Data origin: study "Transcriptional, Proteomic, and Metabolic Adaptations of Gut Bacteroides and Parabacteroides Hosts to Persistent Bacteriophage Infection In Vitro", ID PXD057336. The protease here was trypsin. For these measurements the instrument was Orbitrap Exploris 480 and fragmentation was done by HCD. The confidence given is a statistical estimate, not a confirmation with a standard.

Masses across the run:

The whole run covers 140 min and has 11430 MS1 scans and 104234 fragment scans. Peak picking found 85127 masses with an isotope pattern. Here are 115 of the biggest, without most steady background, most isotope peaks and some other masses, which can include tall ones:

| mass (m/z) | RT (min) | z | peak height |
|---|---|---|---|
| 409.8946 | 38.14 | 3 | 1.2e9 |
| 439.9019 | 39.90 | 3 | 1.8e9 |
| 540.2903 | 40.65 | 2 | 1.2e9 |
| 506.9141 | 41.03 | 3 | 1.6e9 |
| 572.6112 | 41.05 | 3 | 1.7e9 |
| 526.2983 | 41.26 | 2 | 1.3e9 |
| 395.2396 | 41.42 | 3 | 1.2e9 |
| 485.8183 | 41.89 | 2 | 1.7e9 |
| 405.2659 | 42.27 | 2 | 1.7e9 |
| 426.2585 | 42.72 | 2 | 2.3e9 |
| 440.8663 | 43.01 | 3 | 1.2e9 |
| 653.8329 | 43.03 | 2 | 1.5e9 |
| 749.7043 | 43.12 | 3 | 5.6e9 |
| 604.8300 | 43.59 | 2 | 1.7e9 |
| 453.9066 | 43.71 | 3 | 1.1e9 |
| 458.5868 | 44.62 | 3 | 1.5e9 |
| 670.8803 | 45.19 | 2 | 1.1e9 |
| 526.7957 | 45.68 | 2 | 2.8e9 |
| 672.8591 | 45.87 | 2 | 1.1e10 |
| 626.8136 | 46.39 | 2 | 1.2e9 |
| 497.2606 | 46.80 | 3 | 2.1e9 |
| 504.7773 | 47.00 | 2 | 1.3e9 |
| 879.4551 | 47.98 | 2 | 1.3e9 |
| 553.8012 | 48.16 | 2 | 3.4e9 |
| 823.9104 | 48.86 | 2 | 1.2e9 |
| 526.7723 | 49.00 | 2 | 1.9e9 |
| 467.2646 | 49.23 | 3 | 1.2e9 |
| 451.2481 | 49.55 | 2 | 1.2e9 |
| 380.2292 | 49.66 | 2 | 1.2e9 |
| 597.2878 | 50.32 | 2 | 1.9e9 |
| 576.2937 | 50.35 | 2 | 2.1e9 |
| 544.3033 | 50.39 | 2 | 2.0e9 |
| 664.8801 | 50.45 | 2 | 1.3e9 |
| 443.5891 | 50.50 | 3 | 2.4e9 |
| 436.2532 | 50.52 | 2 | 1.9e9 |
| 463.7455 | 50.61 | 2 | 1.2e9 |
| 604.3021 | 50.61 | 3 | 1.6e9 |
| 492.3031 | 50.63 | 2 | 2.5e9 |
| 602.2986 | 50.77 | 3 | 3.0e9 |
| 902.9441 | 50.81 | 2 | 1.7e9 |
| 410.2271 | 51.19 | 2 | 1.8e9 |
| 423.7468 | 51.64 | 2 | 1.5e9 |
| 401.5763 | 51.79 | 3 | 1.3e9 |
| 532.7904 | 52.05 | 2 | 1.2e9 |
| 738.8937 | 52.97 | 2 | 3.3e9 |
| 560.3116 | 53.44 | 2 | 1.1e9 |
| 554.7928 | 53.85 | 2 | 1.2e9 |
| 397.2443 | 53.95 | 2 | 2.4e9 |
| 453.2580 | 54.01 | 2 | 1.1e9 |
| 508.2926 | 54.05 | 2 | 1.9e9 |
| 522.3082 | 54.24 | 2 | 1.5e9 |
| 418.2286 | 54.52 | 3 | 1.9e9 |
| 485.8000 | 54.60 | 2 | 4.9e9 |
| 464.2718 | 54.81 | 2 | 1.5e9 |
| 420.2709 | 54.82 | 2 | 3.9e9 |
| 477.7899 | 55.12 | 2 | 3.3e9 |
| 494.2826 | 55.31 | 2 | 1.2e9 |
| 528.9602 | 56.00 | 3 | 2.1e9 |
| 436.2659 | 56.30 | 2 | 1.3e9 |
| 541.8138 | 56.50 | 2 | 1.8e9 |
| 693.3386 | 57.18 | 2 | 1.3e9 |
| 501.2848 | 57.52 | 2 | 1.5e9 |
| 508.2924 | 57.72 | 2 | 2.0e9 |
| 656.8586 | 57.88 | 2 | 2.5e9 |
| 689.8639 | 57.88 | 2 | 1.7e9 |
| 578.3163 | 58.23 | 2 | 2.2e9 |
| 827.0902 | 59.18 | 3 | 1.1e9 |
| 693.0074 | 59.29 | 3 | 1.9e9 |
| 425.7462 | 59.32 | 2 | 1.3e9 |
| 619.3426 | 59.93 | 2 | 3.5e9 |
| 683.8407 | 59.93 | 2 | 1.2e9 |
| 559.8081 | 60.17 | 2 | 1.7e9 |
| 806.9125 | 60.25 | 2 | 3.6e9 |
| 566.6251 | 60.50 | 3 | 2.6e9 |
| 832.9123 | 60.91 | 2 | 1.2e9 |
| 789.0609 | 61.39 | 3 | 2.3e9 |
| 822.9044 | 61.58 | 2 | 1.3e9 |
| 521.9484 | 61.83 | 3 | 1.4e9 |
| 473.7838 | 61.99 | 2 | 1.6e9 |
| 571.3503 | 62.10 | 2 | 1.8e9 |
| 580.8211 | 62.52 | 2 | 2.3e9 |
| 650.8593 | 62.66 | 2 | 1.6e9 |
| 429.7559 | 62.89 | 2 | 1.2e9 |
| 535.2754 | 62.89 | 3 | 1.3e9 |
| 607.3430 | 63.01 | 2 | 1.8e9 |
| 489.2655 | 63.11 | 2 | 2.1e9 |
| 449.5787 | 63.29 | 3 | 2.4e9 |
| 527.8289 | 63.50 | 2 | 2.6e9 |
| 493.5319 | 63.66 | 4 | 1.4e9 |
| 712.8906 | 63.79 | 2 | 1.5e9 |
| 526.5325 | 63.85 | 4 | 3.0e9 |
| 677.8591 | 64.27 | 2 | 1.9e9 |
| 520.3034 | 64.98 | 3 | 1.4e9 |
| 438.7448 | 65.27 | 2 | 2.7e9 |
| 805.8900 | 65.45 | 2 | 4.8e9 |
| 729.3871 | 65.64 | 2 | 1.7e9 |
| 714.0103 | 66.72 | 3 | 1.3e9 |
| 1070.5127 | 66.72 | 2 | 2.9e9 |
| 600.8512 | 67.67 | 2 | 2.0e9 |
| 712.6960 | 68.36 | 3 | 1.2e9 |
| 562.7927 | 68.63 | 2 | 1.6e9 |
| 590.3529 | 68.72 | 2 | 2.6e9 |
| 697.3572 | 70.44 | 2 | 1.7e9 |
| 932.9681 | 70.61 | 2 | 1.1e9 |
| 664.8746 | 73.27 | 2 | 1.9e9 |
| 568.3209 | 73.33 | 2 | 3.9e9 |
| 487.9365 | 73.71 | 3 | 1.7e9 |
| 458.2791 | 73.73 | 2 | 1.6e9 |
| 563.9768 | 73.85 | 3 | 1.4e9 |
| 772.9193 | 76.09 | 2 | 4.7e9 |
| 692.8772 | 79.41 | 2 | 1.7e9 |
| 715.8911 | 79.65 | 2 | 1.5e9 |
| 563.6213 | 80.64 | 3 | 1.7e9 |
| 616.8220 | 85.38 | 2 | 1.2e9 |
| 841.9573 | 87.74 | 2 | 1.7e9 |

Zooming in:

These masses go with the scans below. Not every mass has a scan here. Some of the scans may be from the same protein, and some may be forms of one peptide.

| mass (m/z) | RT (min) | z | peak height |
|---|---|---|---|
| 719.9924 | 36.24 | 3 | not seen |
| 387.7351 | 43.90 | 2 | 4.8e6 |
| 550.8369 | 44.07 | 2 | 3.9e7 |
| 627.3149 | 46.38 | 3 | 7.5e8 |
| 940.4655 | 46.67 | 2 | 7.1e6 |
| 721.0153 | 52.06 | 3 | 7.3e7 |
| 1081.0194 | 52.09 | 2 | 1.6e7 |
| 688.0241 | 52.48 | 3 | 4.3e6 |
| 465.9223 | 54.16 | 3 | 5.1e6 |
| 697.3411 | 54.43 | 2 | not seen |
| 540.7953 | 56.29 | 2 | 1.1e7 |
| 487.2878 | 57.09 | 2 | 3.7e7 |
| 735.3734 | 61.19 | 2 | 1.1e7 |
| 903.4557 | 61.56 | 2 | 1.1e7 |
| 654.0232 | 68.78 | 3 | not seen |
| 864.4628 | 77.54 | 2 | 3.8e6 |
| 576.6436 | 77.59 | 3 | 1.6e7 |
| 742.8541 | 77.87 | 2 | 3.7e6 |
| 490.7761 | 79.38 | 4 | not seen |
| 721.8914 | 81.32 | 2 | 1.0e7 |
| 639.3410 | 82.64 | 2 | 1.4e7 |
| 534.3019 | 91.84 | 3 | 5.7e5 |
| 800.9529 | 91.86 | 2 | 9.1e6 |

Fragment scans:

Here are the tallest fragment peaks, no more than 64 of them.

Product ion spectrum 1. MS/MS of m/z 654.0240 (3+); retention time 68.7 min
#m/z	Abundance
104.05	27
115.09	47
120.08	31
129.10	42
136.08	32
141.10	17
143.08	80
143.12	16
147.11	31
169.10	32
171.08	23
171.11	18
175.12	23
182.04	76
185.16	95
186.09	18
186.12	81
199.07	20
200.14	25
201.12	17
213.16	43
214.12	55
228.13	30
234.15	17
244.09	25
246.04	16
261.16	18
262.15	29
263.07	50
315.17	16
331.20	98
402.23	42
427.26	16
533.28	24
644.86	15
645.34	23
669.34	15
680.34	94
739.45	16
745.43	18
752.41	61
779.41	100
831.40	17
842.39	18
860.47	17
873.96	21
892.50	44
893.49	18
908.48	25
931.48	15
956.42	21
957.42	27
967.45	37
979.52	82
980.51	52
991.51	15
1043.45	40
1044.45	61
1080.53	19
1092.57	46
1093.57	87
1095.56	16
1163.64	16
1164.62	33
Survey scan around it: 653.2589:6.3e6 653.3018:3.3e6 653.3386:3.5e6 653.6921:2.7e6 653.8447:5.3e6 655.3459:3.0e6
Putative IDs: unidentified
A peptide near this m/z would explain some peaks: AAANSLVFMAPSK/2 at m/z 653.84, with b2 (143.08); y1 (147.11); b3 (214.12); y2 (234.15); y3 (331.20); y4 (402.23); y5 (533.28); y6 (680.34); y7 (779.41); y8 (892.50); y9 (979.52); y10 (1093.57)

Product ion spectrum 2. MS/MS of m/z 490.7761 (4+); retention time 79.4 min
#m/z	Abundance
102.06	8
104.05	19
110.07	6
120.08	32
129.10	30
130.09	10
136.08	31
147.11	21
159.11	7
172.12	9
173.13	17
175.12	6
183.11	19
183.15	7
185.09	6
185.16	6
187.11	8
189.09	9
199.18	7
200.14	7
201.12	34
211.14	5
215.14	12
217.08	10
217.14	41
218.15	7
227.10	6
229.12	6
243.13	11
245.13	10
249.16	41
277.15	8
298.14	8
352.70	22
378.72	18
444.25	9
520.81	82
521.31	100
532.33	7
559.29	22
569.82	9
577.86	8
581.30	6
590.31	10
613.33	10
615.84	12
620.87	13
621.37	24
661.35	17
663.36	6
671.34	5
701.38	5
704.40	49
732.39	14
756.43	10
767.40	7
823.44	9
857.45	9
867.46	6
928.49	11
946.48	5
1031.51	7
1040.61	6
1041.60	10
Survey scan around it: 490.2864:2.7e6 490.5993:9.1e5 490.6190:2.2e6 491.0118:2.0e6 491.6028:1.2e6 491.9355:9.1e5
Putative IDs: no peptide assigned

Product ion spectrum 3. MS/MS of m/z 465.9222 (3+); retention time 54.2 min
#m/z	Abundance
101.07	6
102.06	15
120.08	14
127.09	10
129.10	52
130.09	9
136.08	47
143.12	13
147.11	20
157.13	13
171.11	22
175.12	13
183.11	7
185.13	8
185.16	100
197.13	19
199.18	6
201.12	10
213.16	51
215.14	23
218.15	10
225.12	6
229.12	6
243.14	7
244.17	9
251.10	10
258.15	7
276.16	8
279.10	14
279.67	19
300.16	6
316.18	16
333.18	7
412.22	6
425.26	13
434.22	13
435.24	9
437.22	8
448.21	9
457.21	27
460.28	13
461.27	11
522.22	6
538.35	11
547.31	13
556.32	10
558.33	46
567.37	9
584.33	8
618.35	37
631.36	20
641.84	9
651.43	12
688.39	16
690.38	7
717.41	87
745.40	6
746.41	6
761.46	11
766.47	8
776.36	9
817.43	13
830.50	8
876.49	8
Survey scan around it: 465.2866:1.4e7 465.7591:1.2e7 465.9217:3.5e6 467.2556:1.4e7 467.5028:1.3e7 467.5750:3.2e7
Putative IDs: no peptide assigned
A peptide near this m/z would explain some peaks: VIVAITDAK/2 at m/z 465.29, with y1 (147.11); b2 (213.16); y2 (218.15); y3 (333.18); y4 (434.22); y5 (547.31); y6 (618.35); y7 (717.41); y8 (830.50)

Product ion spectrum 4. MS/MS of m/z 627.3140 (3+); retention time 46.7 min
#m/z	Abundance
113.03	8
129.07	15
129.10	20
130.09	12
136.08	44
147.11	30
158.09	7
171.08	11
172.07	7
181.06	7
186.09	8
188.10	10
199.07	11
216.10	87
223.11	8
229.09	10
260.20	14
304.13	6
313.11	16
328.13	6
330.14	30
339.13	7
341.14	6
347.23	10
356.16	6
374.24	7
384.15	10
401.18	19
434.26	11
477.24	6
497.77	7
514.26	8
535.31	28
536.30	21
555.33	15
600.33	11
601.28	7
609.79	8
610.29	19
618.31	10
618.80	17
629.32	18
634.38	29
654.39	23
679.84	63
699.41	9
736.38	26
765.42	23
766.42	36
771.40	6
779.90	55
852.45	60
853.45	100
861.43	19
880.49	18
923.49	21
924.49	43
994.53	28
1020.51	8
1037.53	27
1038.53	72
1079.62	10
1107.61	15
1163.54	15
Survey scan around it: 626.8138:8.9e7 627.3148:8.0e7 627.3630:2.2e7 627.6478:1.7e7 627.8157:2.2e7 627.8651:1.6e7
Putative IDs:
#1 ASYSLTADRGPANVTNSR (90%)
From: TonB-dependent Receptor Plug Domain protein (BILFYP9_00446, A0A6N2R5R0, Bacteroides intestinalis)
Annotated peaks: y4 (477.24); y12++ (629.32); y13++ (679.84); y14++ (736.38); y15++ (779.90); y16++ (861.43); y1-NH3 (158.09); y15-NH3++ (771.40); b3-H2O (304.13); immonium Y (136.08)
Apparently also in the isolation window: TNNASMVTSSLK/2 at m/z 626.81, with y1 (147.11); b2 (216.10); y2 (260.20); b3 (330.14); y3 (347.23); b4 (401.18); y4 (434.26); y5 (535.31); y6 (634.38); y7 (765.42); y8 (852.45); y9 (923.49); y10 (1037.53)

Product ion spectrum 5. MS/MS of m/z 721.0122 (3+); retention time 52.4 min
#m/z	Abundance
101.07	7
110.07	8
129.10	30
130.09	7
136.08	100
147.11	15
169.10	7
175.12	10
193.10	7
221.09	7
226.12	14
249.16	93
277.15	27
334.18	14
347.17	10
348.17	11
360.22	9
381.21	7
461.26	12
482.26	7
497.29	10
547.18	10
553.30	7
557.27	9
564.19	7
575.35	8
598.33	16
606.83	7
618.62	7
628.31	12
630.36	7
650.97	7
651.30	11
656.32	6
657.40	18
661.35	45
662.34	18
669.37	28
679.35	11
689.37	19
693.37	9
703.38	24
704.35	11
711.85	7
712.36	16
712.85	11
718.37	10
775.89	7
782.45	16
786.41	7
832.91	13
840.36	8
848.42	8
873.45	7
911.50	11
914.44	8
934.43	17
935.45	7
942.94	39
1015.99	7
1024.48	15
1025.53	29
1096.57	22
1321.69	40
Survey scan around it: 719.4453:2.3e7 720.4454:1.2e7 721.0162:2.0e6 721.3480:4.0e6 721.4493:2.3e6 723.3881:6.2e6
Putative IDs:
#1 IYGYDNNPQANEIATHNVK (99%)
From: RNA methyltransferase (DWX27_14800, A0A412P755, Bacteroides intestinalis)
Annotated peaks: y1 (147.11); y3 (360.22); y4 (497.29); y5 (598.33); y6 (669.37); y7 (782.45); y8 (911.50); y10 (1096.57); y12 (1321.69); y12++ (661.35); y13++ (718.37); y15++ (832.91); y16++ (914.44); y17++ (942.94); y18++ (1024.48); b2 (277.15); b3 (334.18); b7 (840.36); y1-H2O (129.10); y1-NH3 (130.09); y17-NH3++ (934.43); a2 (249.16); YG-CO internal (193.10); YG internal (221.09); PQ internal (226.12); immonium Q (101.07); immonium H (110.07); immonium Y (136.08)

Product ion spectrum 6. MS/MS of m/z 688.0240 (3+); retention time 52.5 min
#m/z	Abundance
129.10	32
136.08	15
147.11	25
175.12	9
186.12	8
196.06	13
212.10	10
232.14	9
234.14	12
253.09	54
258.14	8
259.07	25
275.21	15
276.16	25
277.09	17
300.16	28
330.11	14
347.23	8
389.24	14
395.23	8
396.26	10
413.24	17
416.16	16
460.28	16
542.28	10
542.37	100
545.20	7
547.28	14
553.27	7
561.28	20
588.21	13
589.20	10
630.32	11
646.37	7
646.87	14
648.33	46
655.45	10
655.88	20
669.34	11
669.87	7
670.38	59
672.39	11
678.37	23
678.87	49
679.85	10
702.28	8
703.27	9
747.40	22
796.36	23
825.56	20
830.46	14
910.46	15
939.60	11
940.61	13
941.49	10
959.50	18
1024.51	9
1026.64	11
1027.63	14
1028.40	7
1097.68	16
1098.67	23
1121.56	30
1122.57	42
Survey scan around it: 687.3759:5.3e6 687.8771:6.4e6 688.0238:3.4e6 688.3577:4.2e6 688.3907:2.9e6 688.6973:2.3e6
Putative IDs:
#1 QKAPGTLGSTPNYVTGEVSR (90%)
From: TonB-dependent Receptor Plug Domain protein (BILFYP9_00446, A0A6N2R5R0, Bacteroides intestinalis)
Annotated peaks: y1 (175.12); y5 (547.28); y6 (648.33); y7 (747.40); y8 (910.46); y9 (1024.51); y10 (1121.56); y10++ (561.28); y6-H2O (630.32); immonium Y (136.08); y10 isotope (1122.57)
Apparently also in the isolation window: EM[+15.9949]ASNGLIPGIKK/2 at m/z 687.37, with y1 (147.11); y2 (275.21); b2 (277.09); y5 (542.37); y6 (655.45); y8 (825.56); y9 (939.60)

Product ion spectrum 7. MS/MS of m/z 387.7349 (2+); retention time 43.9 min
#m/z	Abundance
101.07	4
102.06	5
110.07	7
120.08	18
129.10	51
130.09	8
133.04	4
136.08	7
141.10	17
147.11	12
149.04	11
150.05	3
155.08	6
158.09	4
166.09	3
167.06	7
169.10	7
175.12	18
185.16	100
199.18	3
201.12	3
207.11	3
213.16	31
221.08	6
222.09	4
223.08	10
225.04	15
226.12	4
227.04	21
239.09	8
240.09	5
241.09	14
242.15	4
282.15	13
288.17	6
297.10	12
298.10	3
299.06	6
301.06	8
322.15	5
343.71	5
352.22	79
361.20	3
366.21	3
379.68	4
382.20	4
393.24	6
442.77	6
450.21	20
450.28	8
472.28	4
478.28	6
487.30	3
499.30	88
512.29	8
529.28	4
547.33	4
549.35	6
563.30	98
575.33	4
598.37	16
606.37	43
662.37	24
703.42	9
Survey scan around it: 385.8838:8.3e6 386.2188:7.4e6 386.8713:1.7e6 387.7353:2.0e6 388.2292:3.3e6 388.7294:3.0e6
Putative IDs:
#1 APGVFRK (98%)
From: RNA methyltransferase (DWX27_14800, A0A412P755, Bacteroides intestinalis)
Annotated peaks: y1 (147.11); y3 (450.28); y4 (549.35); y5 (606.37); y6 (703.42); y6++ (352.22); b2 (169.10); b3 (226.12); y1-H2O (129.10); y1-NH3 (130.09); y6-NH3++ (343.71); a2 (141.10); immonium F (120.08)

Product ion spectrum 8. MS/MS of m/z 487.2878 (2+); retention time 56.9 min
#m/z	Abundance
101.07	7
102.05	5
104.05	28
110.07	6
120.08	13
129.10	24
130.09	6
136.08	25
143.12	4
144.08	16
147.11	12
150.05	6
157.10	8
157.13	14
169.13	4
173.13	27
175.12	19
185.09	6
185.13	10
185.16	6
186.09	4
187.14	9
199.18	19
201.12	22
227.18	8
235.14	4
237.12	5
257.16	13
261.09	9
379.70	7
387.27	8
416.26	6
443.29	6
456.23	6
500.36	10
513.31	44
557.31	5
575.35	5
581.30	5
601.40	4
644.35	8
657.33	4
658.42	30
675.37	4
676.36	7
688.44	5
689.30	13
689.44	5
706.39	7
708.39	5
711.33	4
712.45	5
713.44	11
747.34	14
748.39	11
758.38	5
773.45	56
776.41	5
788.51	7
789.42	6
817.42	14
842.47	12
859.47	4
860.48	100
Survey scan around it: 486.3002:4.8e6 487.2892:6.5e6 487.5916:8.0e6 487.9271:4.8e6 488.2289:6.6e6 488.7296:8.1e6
Putative IDs:
#1 ISDGTLVLR (99%)
From: AraC family transcriptional regulator (DWW10_09310, A0A412YBM1, Bacteroides intestinalis)
Annotated peaks: y1 (175.12); y3 (387.27); y4 (500.36); y5 (601.40); y6 (658.42); y7 (773.45); y8 (860.48); b2 (201.12); y8-H2O (842.47); a2 (173.13)
Apparently also in the isolation window: KIGFEGGQMPLQR/3 at m/z 487.59, with y3 (416.26); y4 (513.31); y5 (644.35); b8 (817.42)

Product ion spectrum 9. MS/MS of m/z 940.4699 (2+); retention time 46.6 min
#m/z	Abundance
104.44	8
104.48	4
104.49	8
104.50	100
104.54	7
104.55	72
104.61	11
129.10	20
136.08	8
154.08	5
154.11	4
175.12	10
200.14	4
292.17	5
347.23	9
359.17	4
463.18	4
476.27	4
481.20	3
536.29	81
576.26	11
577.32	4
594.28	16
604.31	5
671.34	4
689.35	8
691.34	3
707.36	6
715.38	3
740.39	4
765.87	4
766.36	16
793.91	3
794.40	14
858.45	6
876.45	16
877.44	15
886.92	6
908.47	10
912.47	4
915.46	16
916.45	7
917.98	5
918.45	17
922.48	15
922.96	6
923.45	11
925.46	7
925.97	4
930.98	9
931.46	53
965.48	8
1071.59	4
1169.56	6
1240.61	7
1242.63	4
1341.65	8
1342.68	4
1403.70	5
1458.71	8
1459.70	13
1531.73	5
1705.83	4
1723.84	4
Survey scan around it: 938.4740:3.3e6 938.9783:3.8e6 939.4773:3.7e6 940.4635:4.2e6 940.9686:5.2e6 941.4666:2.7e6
Putative IDs:
#1 ASYSLTADRGPANVTNSR (90%)
From: TonB-dependent Receptor Plug Domain protein (BILFYP9_00446, A0A6N2R5R0, Bacteroides intestinalis)
Annotated peaks: y1 (175.12); y8 (858.45); y9 (915.46); y10++ (536.29); b9 (965.48); b14 (1403.70); b17 (1705.83); y3-NH3 (359.17); y11-NH3 (1169.56); y12-NH3 (1240.61); y13-NH3 (1341.65); y13-NH3++ (671.34); parent-H2O++ (931.46); immonium Y (136.08)

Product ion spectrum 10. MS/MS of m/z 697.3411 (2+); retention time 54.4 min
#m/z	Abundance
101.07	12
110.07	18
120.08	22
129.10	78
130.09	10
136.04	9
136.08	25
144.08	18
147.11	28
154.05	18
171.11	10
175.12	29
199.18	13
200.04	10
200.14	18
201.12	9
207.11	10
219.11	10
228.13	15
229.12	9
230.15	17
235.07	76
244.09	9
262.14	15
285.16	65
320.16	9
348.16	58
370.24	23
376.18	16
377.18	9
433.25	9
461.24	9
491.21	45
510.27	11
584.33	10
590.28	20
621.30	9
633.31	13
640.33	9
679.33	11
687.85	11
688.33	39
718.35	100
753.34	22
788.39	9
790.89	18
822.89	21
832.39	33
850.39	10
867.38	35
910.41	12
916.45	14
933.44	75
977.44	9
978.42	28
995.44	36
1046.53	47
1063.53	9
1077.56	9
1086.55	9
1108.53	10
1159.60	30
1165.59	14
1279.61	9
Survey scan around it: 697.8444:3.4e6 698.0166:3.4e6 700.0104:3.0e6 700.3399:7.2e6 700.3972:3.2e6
Putative IDs:
#1 SM[+15.9949]IITNPPYGER (99%)
From: RNA methyltransferase (DWX27_14800, A0A412P755, Bacteroides intestinalis)
Annotated peaks: y1 (175.12); y5 (621.30); y6 (718.35); y7 (832.39); y8 (933.44); y9 (1046.53); y10 (1159.60); b2 (235.07); b3 (348.16); b4 (461.24); a3 (320.16); a4 (433.25); parent-H2O++ (688.33); immonium Y (136.08)

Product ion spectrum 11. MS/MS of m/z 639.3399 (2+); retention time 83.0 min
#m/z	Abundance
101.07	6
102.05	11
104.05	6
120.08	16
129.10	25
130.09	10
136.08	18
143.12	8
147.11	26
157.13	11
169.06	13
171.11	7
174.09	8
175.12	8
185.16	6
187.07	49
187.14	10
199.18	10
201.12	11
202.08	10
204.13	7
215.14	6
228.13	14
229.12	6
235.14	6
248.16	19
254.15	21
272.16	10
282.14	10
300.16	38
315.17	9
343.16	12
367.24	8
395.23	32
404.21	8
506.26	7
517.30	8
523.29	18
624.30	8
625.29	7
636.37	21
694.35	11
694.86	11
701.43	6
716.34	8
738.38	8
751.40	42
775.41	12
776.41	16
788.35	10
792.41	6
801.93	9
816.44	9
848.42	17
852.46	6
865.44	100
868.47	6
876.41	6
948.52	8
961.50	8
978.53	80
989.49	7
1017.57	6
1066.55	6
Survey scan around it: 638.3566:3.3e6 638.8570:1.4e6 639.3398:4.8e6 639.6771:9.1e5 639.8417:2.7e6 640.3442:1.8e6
Putative IDs:
#1 EGILNDLQFTK (99%)
From: AraC family transcriptional regulator (DWW10_09310, A0A412YBM1, Bacteroides intestinalis)
Annotated peaks: y1 (147.11); y2 (248.16); y3 (395.23); y4 (523.29); y5 (636.37); y6 (751.40); y7 (865.44); y8 (978.53); b2 (187.07); b3 (300.16); y1-H2O (129.10); y1-NH3 (130.09); y4-NH3 (506.26); y7-NH3 (848.42); y8-NH3 (961.50); b2-H2O (169.06); b3-H2O (282.14); b6-H2O (624.30); b6-NH3 (625.29); a1 (102.05); a3 (272.16); GI-CO internal (143.12); GI internal (171.11); DL-CO internal (201.12); LN internal (228.13); DL internal (229.12); LND internal (343.16); immonium Q (101.07); immonium F (120.08)

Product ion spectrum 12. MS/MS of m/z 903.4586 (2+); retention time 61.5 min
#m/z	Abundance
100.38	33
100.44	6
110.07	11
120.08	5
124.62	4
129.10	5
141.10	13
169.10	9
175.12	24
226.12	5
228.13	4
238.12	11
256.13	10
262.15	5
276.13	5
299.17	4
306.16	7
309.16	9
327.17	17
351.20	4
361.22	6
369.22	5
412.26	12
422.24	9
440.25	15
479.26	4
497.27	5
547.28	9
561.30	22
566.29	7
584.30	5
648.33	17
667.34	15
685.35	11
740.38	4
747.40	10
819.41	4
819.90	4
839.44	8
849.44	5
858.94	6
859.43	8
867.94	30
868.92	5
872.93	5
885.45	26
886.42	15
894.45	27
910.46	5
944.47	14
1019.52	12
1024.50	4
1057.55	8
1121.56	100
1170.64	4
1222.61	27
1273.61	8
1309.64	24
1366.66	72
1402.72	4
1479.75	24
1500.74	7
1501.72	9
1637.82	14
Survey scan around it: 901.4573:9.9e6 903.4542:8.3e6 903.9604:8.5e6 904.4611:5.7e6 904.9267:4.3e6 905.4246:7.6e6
Relative to scan 6, this peptide measures about 256.15 Da lighter. Recurring here: scan 6's y1, y5, y6, y7, y8, y9 and y10.
Putative IDs:
#1 APGTLGSTPNYVTGEVSR (99%)
From: TonB-dependent Receptor Plug Domain protein (BILFYP9_00446, A0A6N2R5R0, Bacteroides intestinalis)
Annotated peaks: y1 (175.12); y2 (262.15); y3 (361.22); y5 (547.28); y6 (648.33); y7 (747.40); y8 (910.46); y9 (1024.50); y10 (1121.56); y11 (1222.61); y12 (1309.64); y13 (1366.66); y14 (1479.75); y14++ (740.38); y16 (1637.82); y16++ (819.41); y17++ (867.94); b2 (169.10); b3 (226.12); b4 (327.17); b5 (440.25); b6 (497.27); b7 (584.30); b8 (685.35); y17-H2O++ (858.94); y17-NH3++ (859.43); b4-H2O (309.16); b5-H2O (422.24); b6-H2O (479.26); b7-H2O (566.29); b8-H2O (667.34); a2 (141.10); a4 (299.17); a5 (412.26); parent-H2O++ (894.45); PGT-H2O internal (238.12); PGT internal (256.13); PGTL internal (369.22)

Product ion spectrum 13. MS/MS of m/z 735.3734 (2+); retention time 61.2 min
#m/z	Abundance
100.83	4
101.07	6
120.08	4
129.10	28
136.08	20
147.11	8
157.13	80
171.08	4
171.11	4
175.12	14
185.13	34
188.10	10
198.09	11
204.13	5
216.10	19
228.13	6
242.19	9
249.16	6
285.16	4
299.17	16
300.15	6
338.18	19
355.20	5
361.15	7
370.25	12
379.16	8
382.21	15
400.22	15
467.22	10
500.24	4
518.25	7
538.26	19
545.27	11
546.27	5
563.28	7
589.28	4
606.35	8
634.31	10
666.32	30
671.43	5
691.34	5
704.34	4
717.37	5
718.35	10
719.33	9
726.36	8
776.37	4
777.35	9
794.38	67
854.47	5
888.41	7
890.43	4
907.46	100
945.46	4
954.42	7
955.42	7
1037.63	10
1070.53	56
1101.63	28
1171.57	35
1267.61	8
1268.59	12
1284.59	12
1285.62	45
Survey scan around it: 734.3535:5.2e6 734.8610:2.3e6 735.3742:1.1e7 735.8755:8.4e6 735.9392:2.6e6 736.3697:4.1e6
Putative IDs:
#1 AINTYLQQAEYR (99%)
From: TonB-dependent Receptor Plug Domain protein (BILFYP9_00446, A0A6N2R5R0, Bacteroides intestinalis)
Annotated peaks: y1 (175.12); y2 (338.18); y3 (467.22); y4 (538.26); y5 (666.32); y6 (794.38); y7 (907.46); y8 (1070.53); y9 (1171.57); y10 (1285.62); b2 (185.13); b3 (299.17); b4 (400.22); b5 (563.28); y6-H2O (776.37); y6-NH3 (777.35); y7-NH3 (890.43); y10-H2O (1267.61); y10-NH3 (1268.59); y10-H2O++ (634.31); y11-NH3++ (691.34); b4-H2O (382.21); b5-H2O (545.27); a2 (157.13); parent-H2O++ (726.36); NT-CO internal (188.10); NT-H2O internal (198.09); NT internal (216.10); IN internal (228.13); NTY-H2O internal (361.15); NTY internal (379.16); immonium Q (101.07); immonium Y (136.08)

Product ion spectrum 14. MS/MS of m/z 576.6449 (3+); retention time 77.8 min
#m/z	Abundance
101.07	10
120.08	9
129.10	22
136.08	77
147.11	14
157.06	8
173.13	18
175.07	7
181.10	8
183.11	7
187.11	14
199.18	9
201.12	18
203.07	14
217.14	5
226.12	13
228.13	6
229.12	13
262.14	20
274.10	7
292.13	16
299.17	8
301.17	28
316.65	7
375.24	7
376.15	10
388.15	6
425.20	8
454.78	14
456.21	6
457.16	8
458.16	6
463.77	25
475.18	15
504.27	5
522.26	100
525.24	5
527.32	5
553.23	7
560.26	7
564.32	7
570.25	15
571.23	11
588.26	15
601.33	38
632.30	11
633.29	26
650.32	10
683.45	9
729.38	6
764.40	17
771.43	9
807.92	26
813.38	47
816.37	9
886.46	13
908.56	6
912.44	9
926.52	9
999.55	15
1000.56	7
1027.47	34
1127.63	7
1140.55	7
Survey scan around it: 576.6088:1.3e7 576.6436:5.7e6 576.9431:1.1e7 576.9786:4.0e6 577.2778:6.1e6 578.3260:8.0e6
Putative IDs:
#1 LSADDVKLDGLPEISR (99%)
From: TonB-dependent Receptor Plug Domain protein (BILFYP9_00446, A0A6N2R5R0, Bacteroides intestinalis)
Annotated peaks: y3 (375.24); y4 (504.27); y5 (601.33); y5++ (301.17); y7 (771.43); y8 (886.46); y9 (999.55); y10 (1127.63); y10++ (564.32); y14++ (764.40); y15++ (807.92); b2 (201.12); b7 (729.38); b2-H2O (183.11); a2 (173.13)
Apparently also in the isolation window: SDANSLIDVYQPYDK/3 at m/z 576.61, with y1 (147.11); b2 (203.07); y2 (262.14); b3 (274.10); b4 (388.15); y3 (425.20); b5 (475.18); y4 (522.26); b6 (588.26); y5 (650.32); y6 (813.38); b8 (816.37); y7 (912.44); y8 (1027.47)

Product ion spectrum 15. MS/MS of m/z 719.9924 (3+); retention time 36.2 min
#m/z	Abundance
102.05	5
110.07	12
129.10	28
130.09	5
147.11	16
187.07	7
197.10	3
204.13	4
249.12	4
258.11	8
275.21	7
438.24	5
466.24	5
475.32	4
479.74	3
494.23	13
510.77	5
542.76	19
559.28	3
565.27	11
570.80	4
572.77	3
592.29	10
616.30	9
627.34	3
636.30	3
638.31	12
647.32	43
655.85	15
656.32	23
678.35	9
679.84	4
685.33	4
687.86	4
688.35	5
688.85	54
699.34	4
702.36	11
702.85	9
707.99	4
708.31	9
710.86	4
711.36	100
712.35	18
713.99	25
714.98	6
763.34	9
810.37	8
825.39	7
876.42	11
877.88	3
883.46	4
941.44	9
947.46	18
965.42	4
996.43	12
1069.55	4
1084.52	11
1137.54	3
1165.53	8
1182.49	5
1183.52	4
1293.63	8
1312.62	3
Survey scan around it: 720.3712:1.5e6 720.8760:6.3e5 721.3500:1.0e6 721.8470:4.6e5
Putative IDs:
#1 EFKKQEGEGEGENEESGFK (90%)
From: RNA methyltransferase (DWX27_14800, A0A412P755, Bacteroides intestinalis)
Annotated peaks: y1 (147.11); y4 (438.24); y7 (810.37); y9 (996.43); y11 (1182.49); y1-H2O (129.10); y1-NH3 (130.09); b8-H2O++ (479.74); b10-H2O++ (572.77); a1 (102.05); a2 (249.12); parent-H2O+++ (713.99)

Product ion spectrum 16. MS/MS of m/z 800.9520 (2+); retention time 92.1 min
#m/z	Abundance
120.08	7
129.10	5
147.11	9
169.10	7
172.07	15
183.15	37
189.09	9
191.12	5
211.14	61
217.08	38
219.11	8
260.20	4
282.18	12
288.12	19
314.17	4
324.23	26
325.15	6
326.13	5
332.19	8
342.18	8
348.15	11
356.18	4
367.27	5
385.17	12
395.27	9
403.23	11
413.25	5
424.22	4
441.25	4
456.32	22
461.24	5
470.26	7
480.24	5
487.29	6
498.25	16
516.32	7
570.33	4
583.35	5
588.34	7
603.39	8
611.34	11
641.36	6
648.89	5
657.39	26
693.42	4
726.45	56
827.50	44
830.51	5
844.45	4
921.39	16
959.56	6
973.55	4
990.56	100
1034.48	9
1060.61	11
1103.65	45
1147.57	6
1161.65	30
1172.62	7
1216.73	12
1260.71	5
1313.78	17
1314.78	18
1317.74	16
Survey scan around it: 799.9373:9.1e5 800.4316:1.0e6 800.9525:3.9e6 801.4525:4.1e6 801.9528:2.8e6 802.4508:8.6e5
Putative IDs:
#1 SEAPLIYTPLLANAK (99%)
From: AraC family transcriptional regulator (DWW10_09310, A0A412YBM1, Bacteroides intestinalis)
Annotated peaks: y1 (147.11); y3 (332.19); y4 (403.23); y5 (516.32); y7 (726.45); y8 (827.50); y9 (990.56); y10 (1103.65); y11 (1216.73); y12 (1313.78); y12++ (657.39); b2 (217.08); b3 (288.12); b4 (385.17); b5 (498.25); b6 (611.34); y1-H2O (129.10); b5-H2O (480.24); a2 (189.09); a5 (470.26); a6 (583.35); AP internal (169.10); PL-CO internal (183.15); PL internal (211.14); APL internal (282.18); PLI internal (324.23); APLI internal (395.27); PLIY internal (487.29); PLIYT internal (588.34); y12 isotope (1314.78)
Apparently also in the isolation window: GNIGVTTENIFPVIK/2 at m/z 801.45, with b2 (172.07); y2 (260.20); b4 (342.18); b5 (441.25); y4 (456.32); y5 (603.39); y7 (830.51); y8 (959.56); y9 (1060.61); y10 (1161.65); y11 (1260.71); y12 (1317.74)

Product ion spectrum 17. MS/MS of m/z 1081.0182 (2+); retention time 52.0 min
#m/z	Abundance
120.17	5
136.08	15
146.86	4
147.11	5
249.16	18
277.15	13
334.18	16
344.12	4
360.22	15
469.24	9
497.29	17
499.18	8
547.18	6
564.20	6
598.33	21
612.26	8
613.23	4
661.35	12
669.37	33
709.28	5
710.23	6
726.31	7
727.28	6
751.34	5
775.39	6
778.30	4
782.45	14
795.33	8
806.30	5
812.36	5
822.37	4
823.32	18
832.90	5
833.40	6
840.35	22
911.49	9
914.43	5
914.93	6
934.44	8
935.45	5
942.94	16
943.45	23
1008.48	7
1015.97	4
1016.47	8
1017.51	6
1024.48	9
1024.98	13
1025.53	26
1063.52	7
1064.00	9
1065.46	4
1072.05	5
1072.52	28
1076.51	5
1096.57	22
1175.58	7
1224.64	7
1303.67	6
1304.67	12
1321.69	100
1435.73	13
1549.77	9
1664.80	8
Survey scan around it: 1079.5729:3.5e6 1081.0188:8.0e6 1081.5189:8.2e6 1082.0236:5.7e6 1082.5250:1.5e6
Same neutral mass as scan 5, in a different charge state and at about the same time. Shared peaks include scan 5's y8, y10, y12, y12++, y15++, y16++, y17++ and y18++.
Putative IDs:
#1 IYGYDNNPQANEIATHNVK (99%)
From: RNA methyltransferase (DWX27_14800, A0A412P755, Bacteroides intestinalis)
Annotated peaks: y1 (147.11); y3 (360.22); y4 (497.29); y5 (598.33); y6 (669.37); y7 (782.45); y8 (911.49); y9 (1025.53); y10 (1096.57); y11 (1224.64); y12 (1321.69); y12++ (661.35); y13 (1435.73); y14 (1549.77); y14++ (775.39); y15 (1664.80); y15++ (832.90); y16++ (914.43); y17++ (942.94); y18++ (1024.48); b2 (277.15); b3 (334.18); b5 (612.26); b6 (726.31); b7 (840.35); b9 (1065.46); y12-H2O (1303.67); y12-NH3 (1304.67); y17-NH3++ (934.44); b6-NH3 (709.28); b7-NH3 (823.32); a2 (249.16); a7 (812.36); DNN internal (344.12); YGYD internal (499.18); immonium Y (136.08); y15++ isotope (833.40); y16++ isotope (914.93); y17++ isotope (943.45); y18++ isotope (1024.98)

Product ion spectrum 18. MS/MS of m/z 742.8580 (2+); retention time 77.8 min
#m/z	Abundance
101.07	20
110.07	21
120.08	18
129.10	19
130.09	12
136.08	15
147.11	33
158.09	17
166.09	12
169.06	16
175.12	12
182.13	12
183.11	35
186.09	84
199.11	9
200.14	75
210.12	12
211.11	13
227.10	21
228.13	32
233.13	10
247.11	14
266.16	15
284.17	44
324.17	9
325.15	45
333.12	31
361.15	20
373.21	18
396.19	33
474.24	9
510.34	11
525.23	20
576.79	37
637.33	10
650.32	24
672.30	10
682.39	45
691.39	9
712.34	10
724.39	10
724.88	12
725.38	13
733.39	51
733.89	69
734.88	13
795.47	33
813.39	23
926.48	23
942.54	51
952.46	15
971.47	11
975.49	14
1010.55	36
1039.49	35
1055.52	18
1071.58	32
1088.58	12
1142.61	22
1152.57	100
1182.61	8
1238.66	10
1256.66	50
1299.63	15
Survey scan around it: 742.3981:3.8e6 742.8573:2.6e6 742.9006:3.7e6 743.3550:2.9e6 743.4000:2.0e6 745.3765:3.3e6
Putative IDs:
#1 GQFPELTTC[+57.0215]IYR (90%)
From: Transporter (EAJ06_18140, A0A415A2Y5, Bacteroides intestinalis)
Annotated peaks: y1 (175.12); y5 (712.34); y6 (813.39); y7 (926.48); y8 (1055.52); y9 (1152.57); y9++ (576.79); y10 (1299.63); y10++ (650.32); b2 (186.09); b2-NH3 (169.06); a2 (158.09); immonium Q (101.07); immonium F (120.08); immonium Y (136.08)
Apparently also in the isolation window: QVNAEFLGDLIHK/2 at m/z 742.40, with y1 (147.11); b2 (228.13); y2 (284.17); y4 (510.34); y6 (682.39); y7 (795.47); y8 (942.54); y9 (1071.58); y10 (1142.61); y11 (1256.66)

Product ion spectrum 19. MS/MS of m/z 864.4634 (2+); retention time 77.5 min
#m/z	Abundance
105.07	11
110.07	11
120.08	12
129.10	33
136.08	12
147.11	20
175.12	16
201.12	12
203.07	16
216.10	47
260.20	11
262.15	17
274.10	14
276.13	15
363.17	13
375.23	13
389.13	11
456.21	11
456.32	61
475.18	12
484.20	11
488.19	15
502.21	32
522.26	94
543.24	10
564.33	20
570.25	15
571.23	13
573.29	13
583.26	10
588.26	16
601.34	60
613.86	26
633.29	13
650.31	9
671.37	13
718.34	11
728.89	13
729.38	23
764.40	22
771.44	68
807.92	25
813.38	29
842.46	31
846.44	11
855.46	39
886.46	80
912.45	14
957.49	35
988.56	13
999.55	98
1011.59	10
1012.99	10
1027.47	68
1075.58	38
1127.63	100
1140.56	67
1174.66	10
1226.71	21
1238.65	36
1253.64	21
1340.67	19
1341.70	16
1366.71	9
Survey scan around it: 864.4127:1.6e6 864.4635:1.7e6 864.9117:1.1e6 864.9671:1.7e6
Same neutral mass as scan 14, at another charge and at about the same time. The peaks in common include that scan's y5, y7, y8, y9, y10, y10++, y14++ and y15++.
Putative IDs:
#1 LSADDVKLDGLPEISR (99%)
From: TonB-dependent Receptor Plug Domain protein (BILFYP9_00446, A0A6N2R5R0, Bacteroides intestinalis)
Annotated peaks: y1 (175.12); y3 (375.23); y5 (601.34); y7 (771.44); y8 (886.46); y9 (999.55); y10 (1127.63); y10++ (564.33); y11 (1226.71); y11++ (613.86); y12++ (671.37); y13++ (728.89); y14++ (764.40); y15++ (807.92); b2 (201.12); b5 (502.21); b7 (729.38); b8 (842.46); b9 (957.49); b5-H2O (484.20); parent-H2O++ (855.46); SADD internal (389.13)
Apparently also in the isolation window: SDANSLIDVYQPYDK/2 at m/z 864.41, with y1 (147.11); b2 (203.07); b3 (274.10); b5 (475.18); y4 (522.26); b6 (588.26); y5 (650.31); y6 (813.38); y7 (912.45); y8 (1027.47); y9 (1140.56); y10 (1253.64); y11 (1340.67)

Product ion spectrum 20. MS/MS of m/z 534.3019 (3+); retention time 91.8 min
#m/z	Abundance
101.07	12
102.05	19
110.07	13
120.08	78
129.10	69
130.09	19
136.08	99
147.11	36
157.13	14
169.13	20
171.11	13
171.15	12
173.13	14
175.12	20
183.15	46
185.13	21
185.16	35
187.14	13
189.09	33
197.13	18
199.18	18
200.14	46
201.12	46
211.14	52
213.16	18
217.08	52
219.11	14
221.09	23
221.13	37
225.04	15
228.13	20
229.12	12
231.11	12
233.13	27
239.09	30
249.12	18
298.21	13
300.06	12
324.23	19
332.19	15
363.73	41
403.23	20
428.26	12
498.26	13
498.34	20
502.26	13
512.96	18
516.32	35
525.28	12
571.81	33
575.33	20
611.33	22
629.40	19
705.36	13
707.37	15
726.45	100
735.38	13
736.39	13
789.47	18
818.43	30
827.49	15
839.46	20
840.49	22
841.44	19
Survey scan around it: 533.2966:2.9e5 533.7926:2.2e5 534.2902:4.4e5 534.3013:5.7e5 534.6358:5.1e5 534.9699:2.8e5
The same neutral mass as scan 16, in a different charge state and at about the same time. The peaks in common include that scan's b5, b6, y1, y3, y4, y5, y7 and y8.
Putative IDs:
#1 SEAPLIYTPLLANAK (99%)
From: AraC family transcriptional regulator (DWW10_09310, A0A412YBM1, Bacteroides intestinalis)
Annotated peaks: y1 (147.11); y3 (332.19); y4 (403.23); y5 (516.32); y6 (629.40); y7 (726.45); y7++ (363.73); y8 (827.49); b2 (217.08); b5 (498.26); b6 (611.33); y1-H2O (129.10); y1-NH3 (130.09); y2-H2O (200.14); y2-NH3 (201.12); a2 (189.09); LLA internal (298.21); PLI internal (324.23); immonium E (102.05); immonium Y (136.08)

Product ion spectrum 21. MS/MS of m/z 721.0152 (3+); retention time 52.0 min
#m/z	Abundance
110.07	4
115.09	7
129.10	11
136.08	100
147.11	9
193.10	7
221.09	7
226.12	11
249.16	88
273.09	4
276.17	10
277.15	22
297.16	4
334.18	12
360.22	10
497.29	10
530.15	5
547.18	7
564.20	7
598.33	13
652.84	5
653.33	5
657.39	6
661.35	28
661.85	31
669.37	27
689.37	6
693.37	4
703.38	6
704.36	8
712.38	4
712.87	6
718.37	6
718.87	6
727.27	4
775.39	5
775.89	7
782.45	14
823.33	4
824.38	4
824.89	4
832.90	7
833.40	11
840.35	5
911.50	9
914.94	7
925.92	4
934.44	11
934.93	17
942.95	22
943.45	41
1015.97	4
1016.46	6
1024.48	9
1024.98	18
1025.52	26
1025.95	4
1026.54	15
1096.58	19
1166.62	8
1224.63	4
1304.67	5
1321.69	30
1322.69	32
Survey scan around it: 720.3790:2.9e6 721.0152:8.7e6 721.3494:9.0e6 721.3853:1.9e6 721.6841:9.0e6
Same neutral mass as scan 17, in a different charge state and at about the same time. The peaks in common include scan 17's y10, y11, y12, y12++, y14++, y15++, y17++ and y18++.
Putative IDs:
#1 IYGYDNNPQANEIATHNVK (99%)
From: RNA methyltransferase (DWX27_14800, A0A412P755, Bacteroides intestinalis)
Annotated peaks: y1 (147.11); y3 (360.22); y4 (497.29); y5 (598.33); y6 (669.37); y7 (782.45); y8 (911.50); y10 (1096.58); y11 (1224.63); y12 (1321.69); y12++ (661.35); y13++ (718.37); y14++ (775.39); y15++ (832.90); y17++ (942.95); y18++ (1024.48); b2 (277.15); b3 (334.18); b7 (840.35); y1-H2O (129.10); y12-NH3++ (652.84); y17-NH3++ (934.44); y18-NH3++ (1015.97); b7-NH3 (823.33); a2 (249.16); YG-CO internal (193.10); YG internal (221.09); PQ internal (226.12); PQA internal (297.16); immonium H (110.07); immonium Y (136.08); y12-NH3++ isotope (653.33); y12++ isotope (661.85); y13++ isotope (718.87); y14++ isotope (775.89); y15++ isotope (833.40); y17-NH3++ isotope (934.93); y17++ isotope (943.45); y18-NH3++ isotope (1016.46); y18++ isotope (1024.98); y12 isotope (1322.69)

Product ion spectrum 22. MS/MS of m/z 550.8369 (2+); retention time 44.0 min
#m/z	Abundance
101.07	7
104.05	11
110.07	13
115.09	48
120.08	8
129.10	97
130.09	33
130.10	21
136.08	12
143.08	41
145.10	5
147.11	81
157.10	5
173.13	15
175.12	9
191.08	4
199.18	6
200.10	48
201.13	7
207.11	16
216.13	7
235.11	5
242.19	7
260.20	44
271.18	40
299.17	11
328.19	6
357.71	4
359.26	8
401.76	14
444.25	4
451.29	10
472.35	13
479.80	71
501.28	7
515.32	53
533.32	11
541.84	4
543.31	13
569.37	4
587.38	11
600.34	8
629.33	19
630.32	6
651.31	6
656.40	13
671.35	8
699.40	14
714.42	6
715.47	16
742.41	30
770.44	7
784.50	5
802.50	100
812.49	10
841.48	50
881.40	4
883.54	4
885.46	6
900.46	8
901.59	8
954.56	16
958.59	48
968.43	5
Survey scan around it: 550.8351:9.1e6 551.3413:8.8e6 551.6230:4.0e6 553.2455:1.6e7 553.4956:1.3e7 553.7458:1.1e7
Putative IDs:
#1 AAGVSKDIVLK (99%)
From: RNA methyltransferase (DWX27_14800, A0A412P755, Bacteroides intestinalis)
Annotated peaks: y1 (147.11); y2 (260.20); y3 (359.26); y4 (472.35); y6 (715.47); y7 (802.50); y7++ (401.76); y8++ (451.29); y9 (958.59); y9++ (479.80); y10++ (515.32); b2 (143.08); b3 (200.10); b4 (299.17); b7 (629.33); b8 (742.41); b9 (841.48); b10 (954.56); y1-H2O (129.10); y1-NH3 (130.09); y2-H2O (242.19); y5-H2O (569.37); y7-H2O (784.50); a2 (115.09); a4 (271.18); a8 (714.42); GV internal (157.10); SK internal (216.13); DIV internal (328.19); SKDI internal (444.25)

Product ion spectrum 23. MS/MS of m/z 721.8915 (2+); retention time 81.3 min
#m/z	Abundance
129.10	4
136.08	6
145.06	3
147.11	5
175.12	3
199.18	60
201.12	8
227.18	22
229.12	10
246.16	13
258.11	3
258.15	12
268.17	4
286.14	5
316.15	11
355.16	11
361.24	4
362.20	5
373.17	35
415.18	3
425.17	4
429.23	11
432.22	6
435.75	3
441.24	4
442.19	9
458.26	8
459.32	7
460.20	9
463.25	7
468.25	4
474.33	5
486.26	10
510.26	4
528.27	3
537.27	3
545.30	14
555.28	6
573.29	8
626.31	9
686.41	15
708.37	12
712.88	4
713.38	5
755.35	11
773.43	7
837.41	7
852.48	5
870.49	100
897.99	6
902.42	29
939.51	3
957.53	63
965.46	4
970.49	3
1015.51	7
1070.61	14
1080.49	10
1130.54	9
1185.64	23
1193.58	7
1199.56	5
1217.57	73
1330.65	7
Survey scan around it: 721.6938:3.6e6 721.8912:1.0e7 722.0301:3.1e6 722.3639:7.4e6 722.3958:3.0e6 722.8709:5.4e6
Putative IDs:
#1 SGIDLSPSPDLTLK (99%)
From: Transporter (EAJ06_18140, A0A415A2Y5, Bacteroides intestinalis)
Annotated peaks: y1 (147.11); y3 (361.24); y4 (474.33); y6 (686.41); y8 (870.49); y8++ (435.75); y9 (957.53); y10 (1070.61); y11 (1185.64); b2 (145.06); b3 (258.15); b4 (373.17); b5 (486.26); b6 (573.29); y1-H2O (129.10); y8-H2O (852.48); y9-H2O (939.51); b4-H2O (355.16); b5-H2O (468.25); b6-H2O (555.28); a5 (458.26); parent-H2O++ (712.88); parent-NH3++ (713.38); LS internal (201.12); ID internal (229.12); GID internal (286.14); DLS internal (316.15); PSPDL internal (510.26)
Apparently also in the isolation window: IISDIFEYTSQK/2 at m/z 722.37, with b2 (227.18); y3 (362.20); b4 (429.23); y4 (463.25); y5 (626.31); y7 (902.42); y8 (1015.51); y9 (1130.54); y10 (1217.57); y11 (1330.65)

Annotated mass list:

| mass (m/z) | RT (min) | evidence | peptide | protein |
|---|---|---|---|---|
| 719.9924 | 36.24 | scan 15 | EFKKQEGEGEGENEESGFK | RNA methyltransferase (A0A412P755) |
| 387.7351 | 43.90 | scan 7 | APGVFRK | RNA methyltransferase (A0A412P755) |
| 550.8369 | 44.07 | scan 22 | AAGVSKDIVLK | RNA methyltransferase (A0A412P755) |
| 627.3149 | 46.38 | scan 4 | ASYSLTADRGPANVTNSR | TonB-dependent Receptor Plug Domain protein (A0A6N2R5R0) |
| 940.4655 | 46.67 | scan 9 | ASYSLTADRGPANVTNSR | TonB-dependent Receptor Plug Domain protein (A0A6N2R5R0) |
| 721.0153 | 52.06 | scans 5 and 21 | IYGYDNNPQANEIATHNVK | RNA methyltransferase (A0A412P755) |
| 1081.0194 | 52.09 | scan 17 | IYGYDNNPQANEIATHNVK | RNA methyltransferase (A0A412P755) |
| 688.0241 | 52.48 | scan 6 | QKAPGTLGSTPNYVTGEVSR | TonB-dependent Receptor Plug Domain protein (A0A6N2R5R0) |
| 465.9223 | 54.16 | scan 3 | unknown | - |
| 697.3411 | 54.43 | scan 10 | SM[+15.9949]IITNPPYGER | RNA methyltransferase (A0A412P755) |
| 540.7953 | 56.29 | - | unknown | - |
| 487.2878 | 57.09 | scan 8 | ISDGTLVLR | AraC family transcriptional regulator (A0A412YBM1) |
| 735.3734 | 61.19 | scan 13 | AINTYLQQAEYR | TonB-dependent Receptor Plug Domain protein (A0A6N2R5R0) |
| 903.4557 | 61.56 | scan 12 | APGTLGSTPNYVTGEVSR | TonB-dependent Receptor Plug Domain protein (A0A6N2R5R0) |
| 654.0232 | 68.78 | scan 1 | unknown | - |
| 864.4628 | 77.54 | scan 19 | LSADDVKLDGLPEISR | TonB-dependent Receptor Plug Domain protein (A0A6N2R5R0) |
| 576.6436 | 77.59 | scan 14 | LSADDVKLDGLPEISR | TonB-dependent Receptor Plug Domain protein (A0A6N2R5R0) |
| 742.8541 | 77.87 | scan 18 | GQFPELTTC[+57.0215]IYR | Transporter (A0A415A2Y5) |
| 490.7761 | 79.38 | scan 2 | unknown | - |
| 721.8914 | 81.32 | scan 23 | SGIDLSPSPDLTLK | Transporter (A0A415A2Y5) |
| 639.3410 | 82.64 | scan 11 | EGILNDLQFTK | AraC family transcriptional regulator (A0A412YBM1) |
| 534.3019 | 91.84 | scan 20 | SEAPLIYTPLLANAK | AraC family transcriptional regulator (A0A412YBM1) |
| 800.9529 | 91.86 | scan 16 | SEAPLIYTPLLANAK | AraC family transcriptional regulator (A0A412YBM1) |

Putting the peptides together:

- Scans 4, 6, 9, 12, 13, 14 and 19: 5 peptides of TonB-dependent Receptor Plug Domain protein (BILFYP9_00446, A0A6N2R5R0, Bacteroides intestinalis). These scans cover residues 31-46, 239-250, 328-347 and 629-646 of its 1011 residues.
- Scans 5, 7, 10, 15, 17, 21 and 22: 5 peptides of RNA methyltransferase (DWX27_14800, A0A412P755, Bacteroides intestinalis). These scans cover residues 218-224, 256-285, 299-310 and 380-398 of its 499 residues.
- Scans 8, 11, 16 and 20: 3 peptides of AraC family transcriptional regulator (DWW10_09310, A0A412YBM1, Bacteroides intestinalis). These scans cover residues 19-27, 112-126 and 233-243 of its 305 residues.
- Scans 18 and 23: 2 peptides of Transporter (EAJ06_18140, A0A415A2Y5, Bacteroides intestinalis). These scans cover residues 185-196 and 310-323 of its 531 residues.